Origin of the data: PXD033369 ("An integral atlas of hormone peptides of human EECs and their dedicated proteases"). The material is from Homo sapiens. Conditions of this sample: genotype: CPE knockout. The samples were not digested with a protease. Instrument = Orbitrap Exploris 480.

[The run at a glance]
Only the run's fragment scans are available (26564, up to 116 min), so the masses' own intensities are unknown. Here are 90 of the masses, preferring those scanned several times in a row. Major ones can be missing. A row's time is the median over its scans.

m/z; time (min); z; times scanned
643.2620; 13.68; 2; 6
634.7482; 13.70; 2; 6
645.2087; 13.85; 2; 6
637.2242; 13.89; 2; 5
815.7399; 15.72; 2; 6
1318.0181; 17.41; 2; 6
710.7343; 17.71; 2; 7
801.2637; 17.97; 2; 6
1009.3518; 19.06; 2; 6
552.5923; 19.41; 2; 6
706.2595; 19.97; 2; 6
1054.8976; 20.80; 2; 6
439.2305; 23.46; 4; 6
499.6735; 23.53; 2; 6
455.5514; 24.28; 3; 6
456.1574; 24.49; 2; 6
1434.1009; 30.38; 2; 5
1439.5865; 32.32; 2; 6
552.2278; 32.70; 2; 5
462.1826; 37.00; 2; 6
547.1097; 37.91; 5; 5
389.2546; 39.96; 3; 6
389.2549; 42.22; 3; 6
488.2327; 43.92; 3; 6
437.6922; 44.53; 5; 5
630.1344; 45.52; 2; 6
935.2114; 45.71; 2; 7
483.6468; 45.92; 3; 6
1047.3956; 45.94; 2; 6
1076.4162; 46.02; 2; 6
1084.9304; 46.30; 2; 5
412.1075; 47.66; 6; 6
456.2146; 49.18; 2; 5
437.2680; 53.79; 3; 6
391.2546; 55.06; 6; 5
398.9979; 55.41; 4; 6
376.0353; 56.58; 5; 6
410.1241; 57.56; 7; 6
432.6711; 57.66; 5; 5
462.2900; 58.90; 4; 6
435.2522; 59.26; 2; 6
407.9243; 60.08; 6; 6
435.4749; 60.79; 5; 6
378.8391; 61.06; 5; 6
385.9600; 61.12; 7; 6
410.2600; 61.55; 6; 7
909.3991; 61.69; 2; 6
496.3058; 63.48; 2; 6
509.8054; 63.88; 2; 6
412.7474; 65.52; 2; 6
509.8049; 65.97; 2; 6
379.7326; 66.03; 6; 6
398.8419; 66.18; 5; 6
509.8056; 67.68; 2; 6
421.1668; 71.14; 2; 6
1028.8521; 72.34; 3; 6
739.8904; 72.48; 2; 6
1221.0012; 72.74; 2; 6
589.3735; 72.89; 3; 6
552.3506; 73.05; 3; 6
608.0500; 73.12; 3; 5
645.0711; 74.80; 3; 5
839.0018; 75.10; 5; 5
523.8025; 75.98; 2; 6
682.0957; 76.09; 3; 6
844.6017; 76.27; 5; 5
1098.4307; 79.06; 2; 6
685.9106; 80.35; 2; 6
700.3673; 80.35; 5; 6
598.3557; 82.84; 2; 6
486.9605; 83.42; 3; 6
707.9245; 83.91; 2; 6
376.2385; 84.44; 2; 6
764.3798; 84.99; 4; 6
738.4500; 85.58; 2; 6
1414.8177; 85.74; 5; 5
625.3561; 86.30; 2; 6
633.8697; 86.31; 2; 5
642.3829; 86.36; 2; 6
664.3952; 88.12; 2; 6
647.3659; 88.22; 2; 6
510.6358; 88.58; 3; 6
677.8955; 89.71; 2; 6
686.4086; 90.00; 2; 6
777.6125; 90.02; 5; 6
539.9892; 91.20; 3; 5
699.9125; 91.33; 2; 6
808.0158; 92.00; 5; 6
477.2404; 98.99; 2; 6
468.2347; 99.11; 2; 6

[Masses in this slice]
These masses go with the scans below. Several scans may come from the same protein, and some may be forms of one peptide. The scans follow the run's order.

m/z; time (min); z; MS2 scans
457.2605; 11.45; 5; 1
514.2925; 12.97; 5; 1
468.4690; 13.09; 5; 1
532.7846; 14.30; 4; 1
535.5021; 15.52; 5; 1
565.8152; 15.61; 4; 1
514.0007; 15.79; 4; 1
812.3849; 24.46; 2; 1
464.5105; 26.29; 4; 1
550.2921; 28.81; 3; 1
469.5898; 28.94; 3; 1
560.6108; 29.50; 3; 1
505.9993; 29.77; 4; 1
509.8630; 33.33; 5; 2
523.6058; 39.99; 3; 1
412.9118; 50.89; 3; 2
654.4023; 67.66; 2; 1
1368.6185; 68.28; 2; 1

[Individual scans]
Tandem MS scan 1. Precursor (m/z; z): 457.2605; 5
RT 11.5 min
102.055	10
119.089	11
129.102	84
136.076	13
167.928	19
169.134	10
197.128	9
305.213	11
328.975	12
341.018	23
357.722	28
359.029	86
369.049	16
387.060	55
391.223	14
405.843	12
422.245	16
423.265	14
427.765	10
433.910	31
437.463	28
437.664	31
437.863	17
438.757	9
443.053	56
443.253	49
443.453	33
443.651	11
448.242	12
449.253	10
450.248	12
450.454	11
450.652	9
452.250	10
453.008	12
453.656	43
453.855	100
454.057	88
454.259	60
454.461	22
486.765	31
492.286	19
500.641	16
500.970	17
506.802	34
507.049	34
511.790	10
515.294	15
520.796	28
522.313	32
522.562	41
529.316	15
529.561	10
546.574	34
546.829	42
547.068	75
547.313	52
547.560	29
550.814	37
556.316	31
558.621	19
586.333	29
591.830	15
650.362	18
First choice: PKRKVSSAEGAAKEEPKRRSA
Certainty: fairly confident, 90%
Close rivals: -
From: Non-histone chromosomal protein HMG-14 (HMGN1, P05114)
Ion assignments:
102.06  imm(E)
305.21  b5++
357.72  y6++
391.22  y10+++
422.25  y7++
427.77  b8++
433.91  y12+++
453.66  precursor-H2O^5
453.86  precursor-NH3^5
454.06  precursor-NH3^5 isotope
454.26  precursor-NH3^5 2nd isotope
454.46  precursor-NH3^5 3rd isotope
486.77  y8++
492.29  b9++
511.79  b10-H2O++
520.80  b10++
547.31  b11-H2O++
550.81  y9++
556.32  b11++
558.62  y16+++
586.33  y10++
591.83  b12++
650.36  y12++

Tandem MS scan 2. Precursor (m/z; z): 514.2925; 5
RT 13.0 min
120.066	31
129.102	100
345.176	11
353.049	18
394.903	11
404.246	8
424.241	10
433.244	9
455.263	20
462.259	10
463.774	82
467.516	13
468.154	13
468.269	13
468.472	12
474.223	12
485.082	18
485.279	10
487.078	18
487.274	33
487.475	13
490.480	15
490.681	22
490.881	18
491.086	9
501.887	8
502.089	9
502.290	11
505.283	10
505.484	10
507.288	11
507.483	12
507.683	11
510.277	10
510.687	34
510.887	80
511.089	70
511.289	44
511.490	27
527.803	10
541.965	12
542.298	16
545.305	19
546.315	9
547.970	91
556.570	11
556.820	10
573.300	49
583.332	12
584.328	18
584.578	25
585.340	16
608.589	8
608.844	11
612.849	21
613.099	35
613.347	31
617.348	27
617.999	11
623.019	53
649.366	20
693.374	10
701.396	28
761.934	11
First choice: RDTTVKPGAKKDTKDSRPKLPQT
Certainty: fairly confident, 90%
Close rivals: -
From: Anterior gradient protein 2 homolog (AGR2, O95994)
Ion assignments:
120.07  y1
345.18  y3
394.90  b11+++
424.24  y11+++
433.24  b12+++
455.26  y8-NH3++
463.77  y8++
505.28  y13+++
510.69  precursor-H2O^5
510.89  precursor-NH3^5
511.09  precursor-NH3^5 isotope
511.29  precursor-NH3^5 2nd isotope
511.49  precursor-NH3^5 3rd isotope
527.80  b10++
545.31  a5
547.97  b15+++
573.30  b5
583.33  b11-NH3++
585.34  y10++
623.02  y17+++
649.37  b12++
693.37  y12++
701.40  b6

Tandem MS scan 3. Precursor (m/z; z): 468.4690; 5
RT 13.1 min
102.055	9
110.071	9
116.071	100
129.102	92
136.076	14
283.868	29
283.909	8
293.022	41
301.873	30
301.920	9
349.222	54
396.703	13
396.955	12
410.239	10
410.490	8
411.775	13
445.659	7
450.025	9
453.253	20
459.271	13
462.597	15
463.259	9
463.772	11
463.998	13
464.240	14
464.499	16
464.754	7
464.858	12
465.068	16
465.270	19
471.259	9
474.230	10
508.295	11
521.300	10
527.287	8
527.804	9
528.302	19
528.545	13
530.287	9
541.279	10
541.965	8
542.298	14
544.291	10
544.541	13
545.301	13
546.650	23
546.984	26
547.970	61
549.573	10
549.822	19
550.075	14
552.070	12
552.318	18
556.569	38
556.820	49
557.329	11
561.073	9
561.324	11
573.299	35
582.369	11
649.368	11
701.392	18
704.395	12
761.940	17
Compared with scan 2, this peptide measures about 229.12 Da lighter. Shared peaks include scan 2's b5, b6, b10++, b12++ and b15+++. Shifted by that mass, divided by the ion's charge: that scan's y8++ to 349.22 (y6++ here), y17+++ to 546.65 (y15+++ here).
First choice: RDTTVKPGAKKDTKDSRPKLP
Certainty: fairly confident, 90%
Close rivals: -
From: Anterior gradient protein 2 homolog (AGR2, O95994)
Ion assignments:
116.07  y1
349.22  y6++
465.07  precursor-NH3^5
465.27  precursor-NH3^5 isotope
474.23  b4
521.30  y9++
527.80  b10++
545.30  a5
546.65  y15+++
546.98  y15+++ isotope
547.97  b15+++
573.30  b5
649.37  b12++
701.39  b6
761.94  y14-H2O++

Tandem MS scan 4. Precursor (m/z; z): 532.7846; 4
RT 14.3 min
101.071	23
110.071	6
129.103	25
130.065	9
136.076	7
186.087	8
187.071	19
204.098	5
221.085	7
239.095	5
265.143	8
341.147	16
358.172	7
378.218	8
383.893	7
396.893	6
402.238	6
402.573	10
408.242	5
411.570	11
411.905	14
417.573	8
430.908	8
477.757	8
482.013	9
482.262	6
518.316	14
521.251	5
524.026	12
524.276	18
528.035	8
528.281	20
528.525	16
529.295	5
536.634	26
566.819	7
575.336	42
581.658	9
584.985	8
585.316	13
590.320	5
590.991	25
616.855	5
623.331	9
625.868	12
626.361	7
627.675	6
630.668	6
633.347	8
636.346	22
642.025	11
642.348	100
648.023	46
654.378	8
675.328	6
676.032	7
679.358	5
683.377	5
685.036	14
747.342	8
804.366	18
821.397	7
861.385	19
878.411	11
First choice: KKRPKPGGWNTGGSRYPGQG
Certainty: confident, 99%
Close rivals: -
From: Major prion protein (PRNP, P04156)
Ion assignments:
101.07  imm(Q)
129.10  b2++
136.08  imm(Y)
186.09  y2-H2O
187.07  y2-NH3
204.10  y2
341.15  y4-NH3
358.17  y4
383.89  b10+++
417.57  b11+++
518.32  b9++
528.28  precursor-H2O++++
528.53  precursor-NH3++++
536.63  b15+++
566.82  b10-NH3++
575.34  b10++
590.99  b16+++
616.86  b11-H2O++
623.33  b17+++
625.87  b11++
642.35  b18+++
654.38  b12++
685.04  b19+++
747.34  y7-NH3
804.37  y8-NH3
821.40  y8
861.39  y9-NH3
878.41  y9

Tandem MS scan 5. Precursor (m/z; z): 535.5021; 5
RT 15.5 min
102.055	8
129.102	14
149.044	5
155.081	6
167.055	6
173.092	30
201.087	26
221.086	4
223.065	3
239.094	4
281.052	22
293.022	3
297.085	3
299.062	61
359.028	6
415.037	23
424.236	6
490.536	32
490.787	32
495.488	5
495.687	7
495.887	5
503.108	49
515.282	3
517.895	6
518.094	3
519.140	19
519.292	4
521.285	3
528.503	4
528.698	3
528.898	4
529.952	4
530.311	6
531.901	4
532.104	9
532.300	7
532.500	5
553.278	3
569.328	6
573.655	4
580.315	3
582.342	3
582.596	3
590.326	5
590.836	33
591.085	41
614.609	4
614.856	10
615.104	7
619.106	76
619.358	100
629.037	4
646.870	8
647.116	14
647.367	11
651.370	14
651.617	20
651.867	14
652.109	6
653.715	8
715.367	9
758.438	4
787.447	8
First choice: AELSAKDLKEKKEKVEEKASRKE
Certainty: fairly confident, 90%
Close rivals: -
From: Parathymosin (PTMS, P20962)
Ion assignments:
102.06  imm(E)
173.09  a2
201.09  b2
424.24  y7++
495.49  y21^5
495.69  y21^5 isotope
495.89  y21^5 2nd isotope
519.29  y4
530.31  y13+++
531.90  precursor-H2O^5
532.10  precursor-NH3^5
532.30  precursor-NH3^5 isotope
532.50  precursor-NH3^5 2nd isotope
590.33  y5
653.72  y16+++
715.37  b7
758.44  y19+++
787.45  y20+++

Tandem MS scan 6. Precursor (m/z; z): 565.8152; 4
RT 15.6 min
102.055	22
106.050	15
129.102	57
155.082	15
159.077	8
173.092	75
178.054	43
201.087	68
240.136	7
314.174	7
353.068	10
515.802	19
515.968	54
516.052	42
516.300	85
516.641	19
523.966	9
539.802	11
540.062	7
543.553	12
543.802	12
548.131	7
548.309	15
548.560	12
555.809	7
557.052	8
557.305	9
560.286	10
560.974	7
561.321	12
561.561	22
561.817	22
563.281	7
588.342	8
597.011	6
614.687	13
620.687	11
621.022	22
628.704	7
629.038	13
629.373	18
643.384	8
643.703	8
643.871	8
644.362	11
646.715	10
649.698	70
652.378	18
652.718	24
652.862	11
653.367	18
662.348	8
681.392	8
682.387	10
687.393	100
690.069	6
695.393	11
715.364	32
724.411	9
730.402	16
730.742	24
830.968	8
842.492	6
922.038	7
Relative to scan 5, this peptide measures about 413.24 Da lighter. Shared peaks include that scan's b2 and b7. Moved by the same mass, divided by the ion's charge: scan 5's y4 to 106.05 (y1 here), y16+++ to 515.97 (y13+++ here), y19+++ to 620.69 (y16+++ here), y20+++ to 649.70 (y17+++ here).
First choice: AELSAKDLKEKKEKVEEKAS
Certainty: confident, 99%
Close rivals: -
From: Parathymosin (PTMS, P20962)
Ion assignments:
102.06  imm(E)
106.05  y1
159.08  y2-H2O
173.09  a2
201.09  b2
314.17  b3
515.97  y13+++
516.30  y13+++ isotope
561.32  precursor-H2O++++
561.56  precursor-NH3++++
561.82  precursor-NH3++++ isotope
588.34  y10++
597.01  y15+++
620.69  y16+++
621.02  y16+++ isotope
649.70  y17+++
652.86  y11++
662.35  y6
687.39  y18+++
695.39  b18+++
715.36  b7
730.40  y19+++
730.74  y19+++ isotope
830.97  y14++

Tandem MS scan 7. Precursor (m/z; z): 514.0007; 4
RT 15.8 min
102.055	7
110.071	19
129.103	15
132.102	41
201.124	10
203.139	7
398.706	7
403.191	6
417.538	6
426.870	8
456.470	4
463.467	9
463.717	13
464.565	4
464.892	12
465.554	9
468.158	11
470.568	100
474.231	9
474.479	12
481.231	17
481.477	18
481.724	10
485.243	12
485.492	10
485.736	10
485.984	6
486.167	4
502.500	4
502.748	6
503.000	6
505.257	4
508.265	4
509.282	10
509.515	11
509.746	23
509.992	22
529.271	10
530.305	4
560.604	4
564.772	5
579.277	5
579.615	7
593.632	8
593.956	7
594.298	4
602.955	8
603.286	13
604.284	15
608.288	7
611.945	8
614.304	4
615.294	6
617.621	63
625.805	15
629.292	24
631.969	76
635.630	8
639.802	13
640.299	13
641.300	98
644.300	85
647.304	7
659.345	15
First choice: DLGRSDAREGAEHERGNAI
Certainty: confident, 99%
Close rivals: -
From: Peptidyl-glycine alpha-amidating monooxygenase (PAM, P19021)
Ion assignments:
102.06  imm(E)
110.07  imm(H)
132.10  y1
201.12  a2
203.14  y2
398.71  y7++
465.55  b13+++
470.57  y13+++
485.24  y18++++
485.49  y18++++ isotope
509.75  precursor-NH3++++
509.99  precursor-NH3++++ isotope
529.27  b5
530.31  y5
560.60  b15+++
564.77  b11++
579.62  b16+++
617.62  b17+++
629.29  b12++
641.30  b18+++
644.30  b6
659.35  y6

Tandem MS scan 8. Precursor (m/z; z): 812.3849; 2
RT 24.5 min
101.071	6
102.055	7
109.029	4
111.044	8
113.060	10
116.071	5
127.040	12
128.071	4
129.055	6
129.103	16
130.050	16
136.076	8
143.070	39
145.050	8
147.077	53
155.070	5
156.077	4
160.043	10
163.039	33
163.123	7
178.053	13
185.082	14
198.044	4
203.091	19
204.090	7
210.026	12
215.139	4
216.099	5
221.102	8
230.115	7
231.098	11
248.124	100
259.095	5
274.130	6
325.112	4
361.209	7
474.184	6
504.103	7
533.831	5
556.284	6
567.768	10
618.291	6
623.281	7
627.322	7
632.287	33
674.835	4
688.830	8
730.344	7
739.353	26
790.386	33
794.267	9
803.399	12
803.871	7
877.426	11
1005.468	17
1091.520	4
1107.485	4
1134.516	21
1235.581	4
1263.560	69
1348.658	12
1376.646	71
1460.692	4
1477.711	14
First choice: GVENRAYSQEEITQ
Certainty: confident, 99%
Close rivals: -
From: Retinoic acid-induced protein 3 (GPRC5A, Q8NFJ5)
Ion assignments:
101.07  imm(Q)
102.06  imm(E)
129.10  a2
130.05  y1-NH3
136.08  imm(Y)
147.08  y1
215.14  internal IT
216.10  internal SQ
230.12  y2-H2O
231.10  y2-NH3
248.12  y2
259.10  internal EE
361.21  y3
474.18  internal SQEE
556.28  b5
567.77  b10++
623.28  b11-H2O++
627.32  b6
632.29  b11++
688.83  b12++
730.34  b13-H2O++
739.35  b13++
790.39  b7
803.87  precursor-NH3++
877.43  b8
1005.47  b9
1134.52  b10
1263.56  b11
1348.66  a12
1376.65  b12
1477.71  b13

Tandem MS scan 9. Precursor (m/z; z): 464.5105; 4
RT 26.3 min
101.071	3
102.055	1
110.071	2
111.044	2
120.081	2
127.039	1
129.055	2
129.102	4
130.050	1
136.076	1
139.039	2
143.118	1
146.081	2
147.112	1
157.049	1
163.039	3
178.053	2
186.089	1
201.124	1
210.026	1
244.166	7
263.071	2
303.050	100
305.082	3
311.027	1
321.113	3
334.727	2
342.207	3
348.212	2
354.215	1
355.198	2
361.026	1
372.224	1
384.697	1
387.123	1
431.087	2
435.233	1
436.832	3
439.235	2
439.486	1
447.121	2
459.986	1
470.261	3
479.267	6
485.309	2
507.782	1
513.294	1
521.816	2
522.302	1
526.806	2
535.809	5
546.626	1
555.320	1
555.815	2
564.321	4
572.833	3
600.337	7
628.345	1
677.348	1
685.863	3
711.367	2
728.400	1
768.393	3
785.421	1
First choice: EKRPKNFGIGQDIQPK
Certainty: confident, 99%
Close rivals: -
From: Large ribosomal subunit protein eL8 (RPL7A, P62424)
Ion assignments:
101.07  imm(Q)
102.06  a1
120.08  imm(F)
129.10  y1-H2O
147.11  y1
244.17  y2
354.22  y3-H2O
355.20  y3-NH3
372.22  y3
384.70  y7-NH3++
470.26  b8-H2O++
479.27  b8++
485.31  y4
526.81  b9-H2O++
535.81  b9++
555.32  b10-H2O++
564.32  b10++
600.34  y5
628.35  b11++
677.35  b12-NH3++
685.86  b12++
711.37  y6-NH3
728.40  y6
768.39  y7-NH3
785.42  y7

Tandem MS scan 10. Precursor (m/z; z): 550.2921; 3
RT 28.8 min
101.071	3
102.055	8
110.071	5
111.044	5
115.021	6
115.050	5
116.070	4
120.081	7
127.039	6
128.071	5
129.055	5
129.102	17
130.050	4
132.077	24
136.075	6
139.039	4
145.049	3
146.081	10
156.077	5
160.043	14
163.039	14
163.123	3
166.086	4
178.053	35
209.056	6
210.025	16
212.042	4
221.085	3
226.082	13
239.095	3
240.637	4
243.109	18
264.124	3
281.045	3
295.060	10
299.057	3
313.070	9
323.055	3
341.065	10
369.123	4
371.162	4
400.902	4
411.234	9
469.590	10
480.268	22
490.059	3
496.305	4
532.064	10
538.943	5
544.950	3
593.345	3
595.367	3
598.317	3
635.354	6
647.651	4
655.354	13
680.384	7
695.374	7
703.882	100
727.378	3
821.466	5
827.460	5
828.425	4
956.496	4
First choice: NQPPQKEFSIPRAH
Certainty: confident, 99%
Close rivals: -
From: Retinoic acid-induced protein 3 (GPRC5A, Q8NFJ5)
Ion assignments:
101.07  imm(Q)
102.06  imm(E)
110.07  imm(H)
120.08  imm(F)
156.08  y1
226.08  b2-NH3
240.64  y4++
243.11  b2
469.59  y12+++
480.27  y4
598.32  y10-NH3++
655.35  y11++
680.38  y6
695.37  y12-NH3++
703.88  y12++
727.38  internal PPQKEF
827.46  y7
956.50  y8

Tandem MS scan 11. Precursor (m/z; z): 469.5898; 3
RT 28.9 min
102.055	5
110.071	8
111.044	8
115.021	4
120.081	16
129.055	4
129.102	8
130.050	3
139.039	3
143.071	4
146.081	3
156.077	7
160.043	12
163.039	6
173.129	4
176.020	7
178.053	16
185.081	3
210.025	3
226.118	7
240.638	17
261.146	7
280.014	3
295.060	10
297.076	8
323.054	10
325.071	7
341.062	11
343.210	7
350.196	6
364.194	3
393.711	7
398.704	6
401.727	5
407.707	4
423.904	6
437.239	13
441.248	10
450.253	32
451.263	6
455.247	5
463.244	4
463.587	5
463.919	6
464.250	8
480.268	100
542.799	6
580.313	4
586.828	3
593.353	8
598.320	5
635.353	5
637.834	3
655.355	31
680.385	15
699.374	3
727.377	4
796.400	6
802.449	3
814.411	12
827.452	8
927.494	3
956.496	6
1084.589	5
Relative to scan 10, this peptide measures about 242.11 Da lighter. Shared peaks include scan 10's y1, y4, y4++, y6, y7, y8 and y11++.
First choice: PPQKEFSIPRAH
Certainty: confident, 99%
Close rivals: -
From: Retinoic acid-induced protein 3 (GPRC5A, Q8NFJ5)
Ion assignments:
102.06  imm(E)
110.07  imm(H)
120.08  imm(F)
156.08  y1
226.12  internal PQ
240.64  y4++
364.19  b6++
398.70  b7-H2O++
407.71  b7++
437.24  y11+++
451.26  b4
455.25  b8-H2O++
463.24  y4-NH3
463.59  precursor-H2O+++
463.92  precursor-NH3+++
464.25  b8++
480.27  y4
542.80  y9++
580.31  b5
593.35  y5
598.32  y10-NH3++
655.36  y11++
680.39  y6
727.38  b6
796.40  b7-H2O
814.41  b7
827.45  y7
927.49  b8
956.50  y8
1084.59  y9

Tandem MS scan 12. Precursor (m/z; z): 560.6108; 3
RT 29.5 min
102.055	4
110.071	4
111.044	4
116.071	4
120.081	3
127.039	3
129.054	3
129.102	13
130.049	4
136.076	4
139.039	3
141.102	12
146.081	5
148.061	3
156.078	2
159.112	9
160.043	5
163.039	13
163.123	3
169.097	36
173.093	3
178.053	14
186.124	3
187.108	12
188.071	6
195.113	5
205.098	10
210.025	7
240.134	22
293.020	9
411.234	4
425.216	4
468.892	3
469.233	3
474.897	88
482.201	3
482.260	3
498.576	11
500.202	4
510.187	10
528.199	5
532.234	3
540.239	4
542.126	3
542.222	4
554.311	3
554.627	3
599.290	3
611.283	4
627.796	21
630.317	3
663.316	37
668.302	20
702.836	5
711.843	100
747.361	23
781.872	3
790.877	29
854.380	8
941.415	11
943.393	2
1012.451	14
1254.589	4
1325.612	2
First choice: VSAPAGGKASWGADRSY
Certainty: confident, 99%
Close rivals: -
From: Semaphorin-4B (SEMA4B, Q9NPR2)
Ion assignments:
136.08  imm(Y)
159.11  a2
169.10  b2-H2O
186.12  internal GK
187.11  b2
240.13  b3-H2O
411.23  internal PAGGK
425.22  y3
474.90  y14+++
498.58  y15+++
540.24  y4
599.29  y11++
611.28  y5
627.80  y12++
663.32  y13++
668.30  y6
702.84  y14-H2O++
711.84  y14++
747.36  y15++
781.87  y16-H2O++
790.88  y16++
854.38  y7
941.42  y8
1012.45  y9
1254.59  y12

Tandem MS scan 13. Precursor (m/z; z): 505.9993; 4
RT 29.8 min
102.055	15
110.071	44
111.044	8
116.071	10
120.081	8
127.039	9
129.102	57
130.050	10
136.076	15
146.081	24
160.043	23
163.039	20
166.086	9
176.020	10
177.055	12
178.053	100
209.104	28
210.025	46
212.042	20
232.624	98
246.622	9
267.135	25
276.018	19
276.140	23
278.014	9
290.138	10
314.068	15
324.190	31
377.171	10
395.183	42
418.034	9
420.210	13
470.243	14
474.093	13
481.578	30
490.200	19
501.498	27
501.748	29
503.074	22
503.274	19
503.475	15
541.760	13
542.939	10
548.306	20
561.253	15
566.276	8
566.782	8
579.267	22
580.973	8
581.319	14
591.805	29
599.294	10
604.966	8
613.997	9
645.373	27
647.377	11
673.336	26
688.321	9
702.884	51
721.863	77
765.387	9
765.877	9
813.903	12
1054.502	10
First choice: HAWPSPYKDYEVKKEGS
Certainty: confident, 99%
Close rivals: -
From: Retinoic acid-induced protein 3 (GPRC5A, Q8NFJ5)
Ion assignments:
102.06  imm(E)
110.07  imm(H)
136.08  imm(Y)
209.10  b2
246.62  b4++
290.14  b5++
324.19  y6++
377.17  b3-H2O
395.18  b3
420.21  y4
470.24  y8++
481.58  y12+++
501.50  precursor-H2O++++
501.75  precursor-NH3++++
541.76  b9++
542.94  y14+++
548.31  y5
561.25  b5-H2O
579.27  b5
591.81  y10++
604.97  y15+++
647.38  y6
673.34  y11++
721.86  y12++
813.90  y14++
1054.50  y9

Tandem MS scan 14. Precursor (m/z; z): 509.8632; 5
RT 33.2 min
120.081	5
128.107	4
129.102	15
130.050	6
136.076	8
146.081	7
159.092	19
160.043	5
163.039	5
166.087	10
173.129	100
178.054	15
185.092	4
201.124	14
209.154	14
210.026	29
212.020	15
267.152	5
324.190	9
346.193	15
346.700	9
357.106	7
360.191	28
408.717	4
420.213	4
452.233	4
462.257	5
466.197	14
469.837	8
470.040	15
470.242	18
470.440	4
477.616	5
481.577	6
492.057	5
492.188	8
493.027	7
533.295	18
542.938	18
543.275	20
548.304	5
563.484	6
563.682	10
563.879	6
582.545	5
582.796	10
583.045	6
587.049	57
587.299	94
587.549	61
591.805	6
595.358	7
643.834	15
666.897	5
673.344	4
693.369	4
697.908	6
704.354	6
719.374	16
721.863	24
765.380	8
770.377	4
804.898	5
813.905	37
Compared with scan 13, this peptide measures about 524.31 Da heavier. Recurring here: scan 13's y6++, y8++, y10++, y11++, y12++, y12+++, y14++ and y14+++.
First choice: SIPRAHAWPSPYKDYEVKKEGS
Certainty: fairly confident, 90%
Close rivals: -
From: Retinoic acid-induced protein 3 (GPRC5A, Q8NFJ5)
Ion assignments:
136.08  imm(Y)
159.09  imm(W)
173.13  a2
201.12  b2
324.19  y6++
420.21  y4
462.26  internal PRAH
469.84  y20^5
470.04  y20^5 isotope
470.24  y8++
481.58  y12+++
533.30  internal PRAHA
542.94  y14+++
543.28  y14+++ isotope
548.30  y5
582.80  y10-H2O++
591.81  y10++
673.34  y11++
719.37  internal PRAHAW
721.86  y12++
765.38  y13++
804.90  y14-H2O++
813.91  y14++

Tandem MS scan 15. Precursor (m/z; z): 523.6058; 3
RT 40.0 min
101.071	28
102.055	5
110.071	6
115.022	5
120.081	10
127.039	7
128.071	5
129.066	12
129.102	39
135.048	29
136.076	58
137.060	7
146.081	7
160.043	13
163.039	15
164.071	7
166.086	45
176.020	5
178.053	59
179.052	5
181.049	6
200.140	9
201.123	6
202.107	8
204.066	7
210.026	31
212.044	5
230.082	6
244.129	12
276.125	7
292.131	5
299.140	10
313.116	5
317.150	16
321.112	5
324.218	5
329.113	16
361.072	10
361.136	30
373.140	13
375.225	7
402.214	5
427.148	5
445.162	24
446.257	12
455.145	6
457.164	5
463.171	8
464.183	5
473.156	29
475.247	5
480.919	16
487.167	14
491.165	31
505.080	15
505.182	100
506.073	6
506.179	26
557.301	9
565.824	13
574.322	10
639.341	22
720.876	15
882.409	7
First choice: GAYM(ox)TKVDLQAKLD
Certainty: confident, 99%
Close rivals: -
From: Keratin, type II cytoskeletal 1 (KRT1, P04264) (or a close relative), a common contaminant
Ion assignments:
101.07  a2
129.07  b2
136.08  imm(Y)
292.13  b3
375.23  y3
446.26  y4
480.92  y12+++
557.30  y5-NH3
565.82  y10++
574.32  y5
639.34  y11++
720.88  y12++
882.41  b8

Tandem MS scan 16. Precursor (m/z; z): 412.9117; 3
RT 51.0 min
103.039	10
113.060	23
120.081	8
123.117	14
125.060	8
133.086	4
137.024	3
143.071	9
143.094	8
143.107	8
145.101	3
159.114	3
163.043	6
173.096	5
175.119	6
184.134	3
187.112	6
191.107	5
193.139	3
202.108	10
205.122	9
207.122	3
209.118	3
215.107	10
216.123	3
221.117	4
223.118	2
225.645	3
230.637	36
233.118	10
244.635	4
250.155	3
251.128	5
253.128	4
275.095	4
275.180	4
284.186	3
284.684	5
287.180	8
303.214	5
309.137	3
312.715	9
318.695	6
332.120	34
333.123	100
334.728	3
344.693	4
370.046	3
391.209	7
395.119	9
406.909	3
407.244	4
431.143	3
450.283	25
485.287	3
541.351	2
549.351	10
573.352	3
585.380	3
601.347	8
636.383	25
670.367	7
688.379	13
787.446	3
First choice: FRSPLSVFKR
Certainty: confident, 99%
Close rivals: -
From: Peptidyl-glycine alpha-amidating monooxygenase (PAM, P19021)
Ion assignments:
120.08  imm(F)
175.12  y1
225.65  y3++
244.64  b4++
275.18  y4++
303.21  y2
318.70  y5++
344.69  b6++
391.21  b3
406.91  precursor-H2O+++
407.24  precursor-H2O+++ isotope
450.28  y3
549.35  y4
573.35  a5
601.35  b5
636.38  y5
670.37  b6-H2O
688.38  b6
787.45  b7

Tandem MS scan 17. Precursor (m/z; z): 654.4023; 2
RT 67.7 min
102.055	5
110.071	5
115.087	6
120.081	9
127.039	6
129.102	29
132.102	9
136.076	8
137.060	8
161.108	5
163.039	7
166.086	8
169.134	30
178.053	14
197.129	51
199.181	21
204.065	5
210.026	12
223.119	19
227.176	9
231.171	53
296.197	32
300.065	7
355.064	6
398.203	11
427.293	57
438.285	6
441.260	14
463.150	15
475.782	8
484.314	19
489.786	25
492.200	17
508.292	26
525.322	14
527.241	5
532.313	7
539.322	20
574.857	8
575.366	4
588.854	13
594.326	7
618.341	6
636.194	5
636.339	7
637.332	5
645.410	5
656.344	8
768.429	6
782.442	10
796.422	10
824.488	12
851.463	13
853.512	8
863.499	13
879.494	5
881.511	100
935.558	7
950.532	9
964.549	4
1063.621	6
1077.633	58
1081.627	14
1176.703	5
First choice: LIKEPGSGVPVVL
Certainty: confident, 99%
Close rivals: -
From: Peptidyl-glycine alpha-amidating monooxygenase (PAM, P19021)
Ion assignments:
102.06  imm(E)
132.10  y1
169.13  internal VP-CO
197.13  internal VP
199.18  a2
227.18  b2
231.17  y2
296.20  internal VPV
398.20  internal PGSGV
427.29  y4
441.26  b9++
484.31  b4
489.79  b10++
532.31  y11-H2O++
539.32  b11++
588.85  b12++
782.44  b8
824.49  y9
853.51  a9
863.50  b9-H2O
881.51  b9
1063.62  y11-H2O
1077.63  b11
1081.63  y11
1176.70  b12

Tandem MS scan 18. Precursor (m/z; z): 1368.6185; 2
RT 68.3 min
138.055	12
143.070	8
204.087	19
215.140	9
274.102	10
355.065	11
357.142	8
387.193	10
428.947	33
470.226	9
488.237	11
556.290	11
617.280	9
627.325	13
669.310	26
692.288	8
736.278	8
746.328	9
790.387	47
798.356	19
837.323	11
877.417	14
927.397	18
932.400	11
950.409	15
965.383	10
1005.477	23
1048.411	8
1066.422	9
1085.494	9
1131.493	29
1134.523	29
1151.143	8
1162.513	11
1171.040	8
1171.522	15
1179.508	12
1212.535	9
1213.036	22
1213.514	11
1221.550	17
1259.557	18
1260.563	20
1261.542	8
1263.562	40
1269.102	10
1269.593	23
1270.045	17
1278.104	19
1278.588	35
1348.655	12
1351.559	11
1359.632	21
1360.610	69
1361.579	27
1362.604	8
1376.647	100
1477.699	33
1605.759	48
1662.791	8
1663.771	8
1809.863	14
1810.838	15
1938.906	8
Relative to scan 8, the neutral mass is about 1112.47 Da heavier. The peaks in common include scan 8's b6, b7, b8, b9, b10, b11, b12 and b13. Moved by the same mass: scan 8's y1 to 1259.56 (y11 here), y2 to 1360.61 (y12 here).
First choice: GVENRAYSQEEITQGFEETGDTLY
Certainty: confident, 99%
Close rivals: -
From: Retinoic acid-induced protein 3 (GPRC5A, Q8NFJ5)
Ion assignments:
215.14  internal IT
387.19  internal GDTL
556.29  b5
627.33  b6
669.31  y6
790.39  b7
798.36  y7
877.42  b8
927.40  y8
1005.48  b9
1131.49  y10
1134.52  b10
1162.51  b21-NH3++
1171.04  b21++
1212.54  b22-H2O++
1213.04  b22-NH3++
1221.55  b22++
1259.56  y11
1260.56  y11 isotope
1263.56  b11
1269.10  b23-H2O++
1269.59  b23-NH3++
1278.10  b23++
1348.66  a12
1359.63  precursor-H2O++
1360.61  y12
1376.65  b12
1477.70  b13
1605.76  b14
1662.79  b15
1809.86  b16
1938.91  b17

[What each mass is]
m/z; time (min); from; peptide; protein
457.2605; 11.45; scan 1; PKRKVSSAEGAAKEEPKRRSA; HMGN1
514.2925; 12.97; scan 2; RDTTVKPGAKKDTKDSRPKLPQT; AGR2
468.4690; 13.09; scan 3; RDTTVKPGAKKDTKDSRPKLP; AGR2
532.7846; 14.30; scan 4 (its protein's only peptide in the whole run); KKRPKPGGWNTGGSRYPGQG; PRNP (rests on one peptide)
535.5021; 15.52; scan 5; AELSAKDLKEKKEKVEEKASRKE; PTMS
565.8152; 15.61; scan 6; AELSAKDLKEKKEKVEEKAS; PTMS
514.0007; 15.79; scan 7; DLGRSDAREGAEHERGNAI; PAM
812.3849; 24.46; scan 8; GVENRAYSQEEITQ; GPRC5A
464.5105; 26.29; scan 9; EKRPKNFGIGQDIQPK; RPL7A
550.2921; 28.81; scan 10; NQPPQKEFSIPRAH; GPRC5A
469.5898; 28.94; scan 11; PPQKEFSIPRAH; GPRC5A
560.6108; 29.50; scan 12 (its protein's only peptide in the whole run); VSAPAGGKASWGADRSY; SEMA4B (rests on one peptide)
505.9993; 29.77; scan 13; HAWPSPYKDYEVKKEGS; GPRC5A
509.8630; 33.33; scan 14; SIPRAHAWPSPYKDYEVKKEGS; GPRC5A
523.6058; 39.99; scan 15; GAYM(ox)TKVDLQAKLD; KRT1 (or a close relative), a contaminant
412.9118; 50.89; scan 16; FRSPLSVFKR; PAM
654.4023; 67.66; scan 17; LIKEPGSGVPVVL; PAM
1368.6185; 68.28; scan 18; GVENRAYSQEEITQGFEETGDTLY; GPRC5A

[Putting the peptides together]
- Scans 2 and 3: 2 peptides of Anterior gradient protein 2 homolog (AGR2, O95994). These scans cover residues 21-43 of its 175 residues.
- Scans 5 and 6: 2 peptides of Parathymosin (PTMS, P20962). These scans cover residues 10-32 of its 102 residues.
- Scans 7, 16 and 17: 3 peptides of Peptidyl-glycine alpha-amidating monooxygenase (PAM, P19021). These scans cover residues 21-30, 434-452 and 856-868 of its 973 residues.
- Scans 8, 10, 11, 13, 14 and 18: 6 peptides of Retinoic acid-induced protein 3 (GPRC5A, Q8NFJ5). These scans cover residues 294-317 and 328-357 of its 357 residues.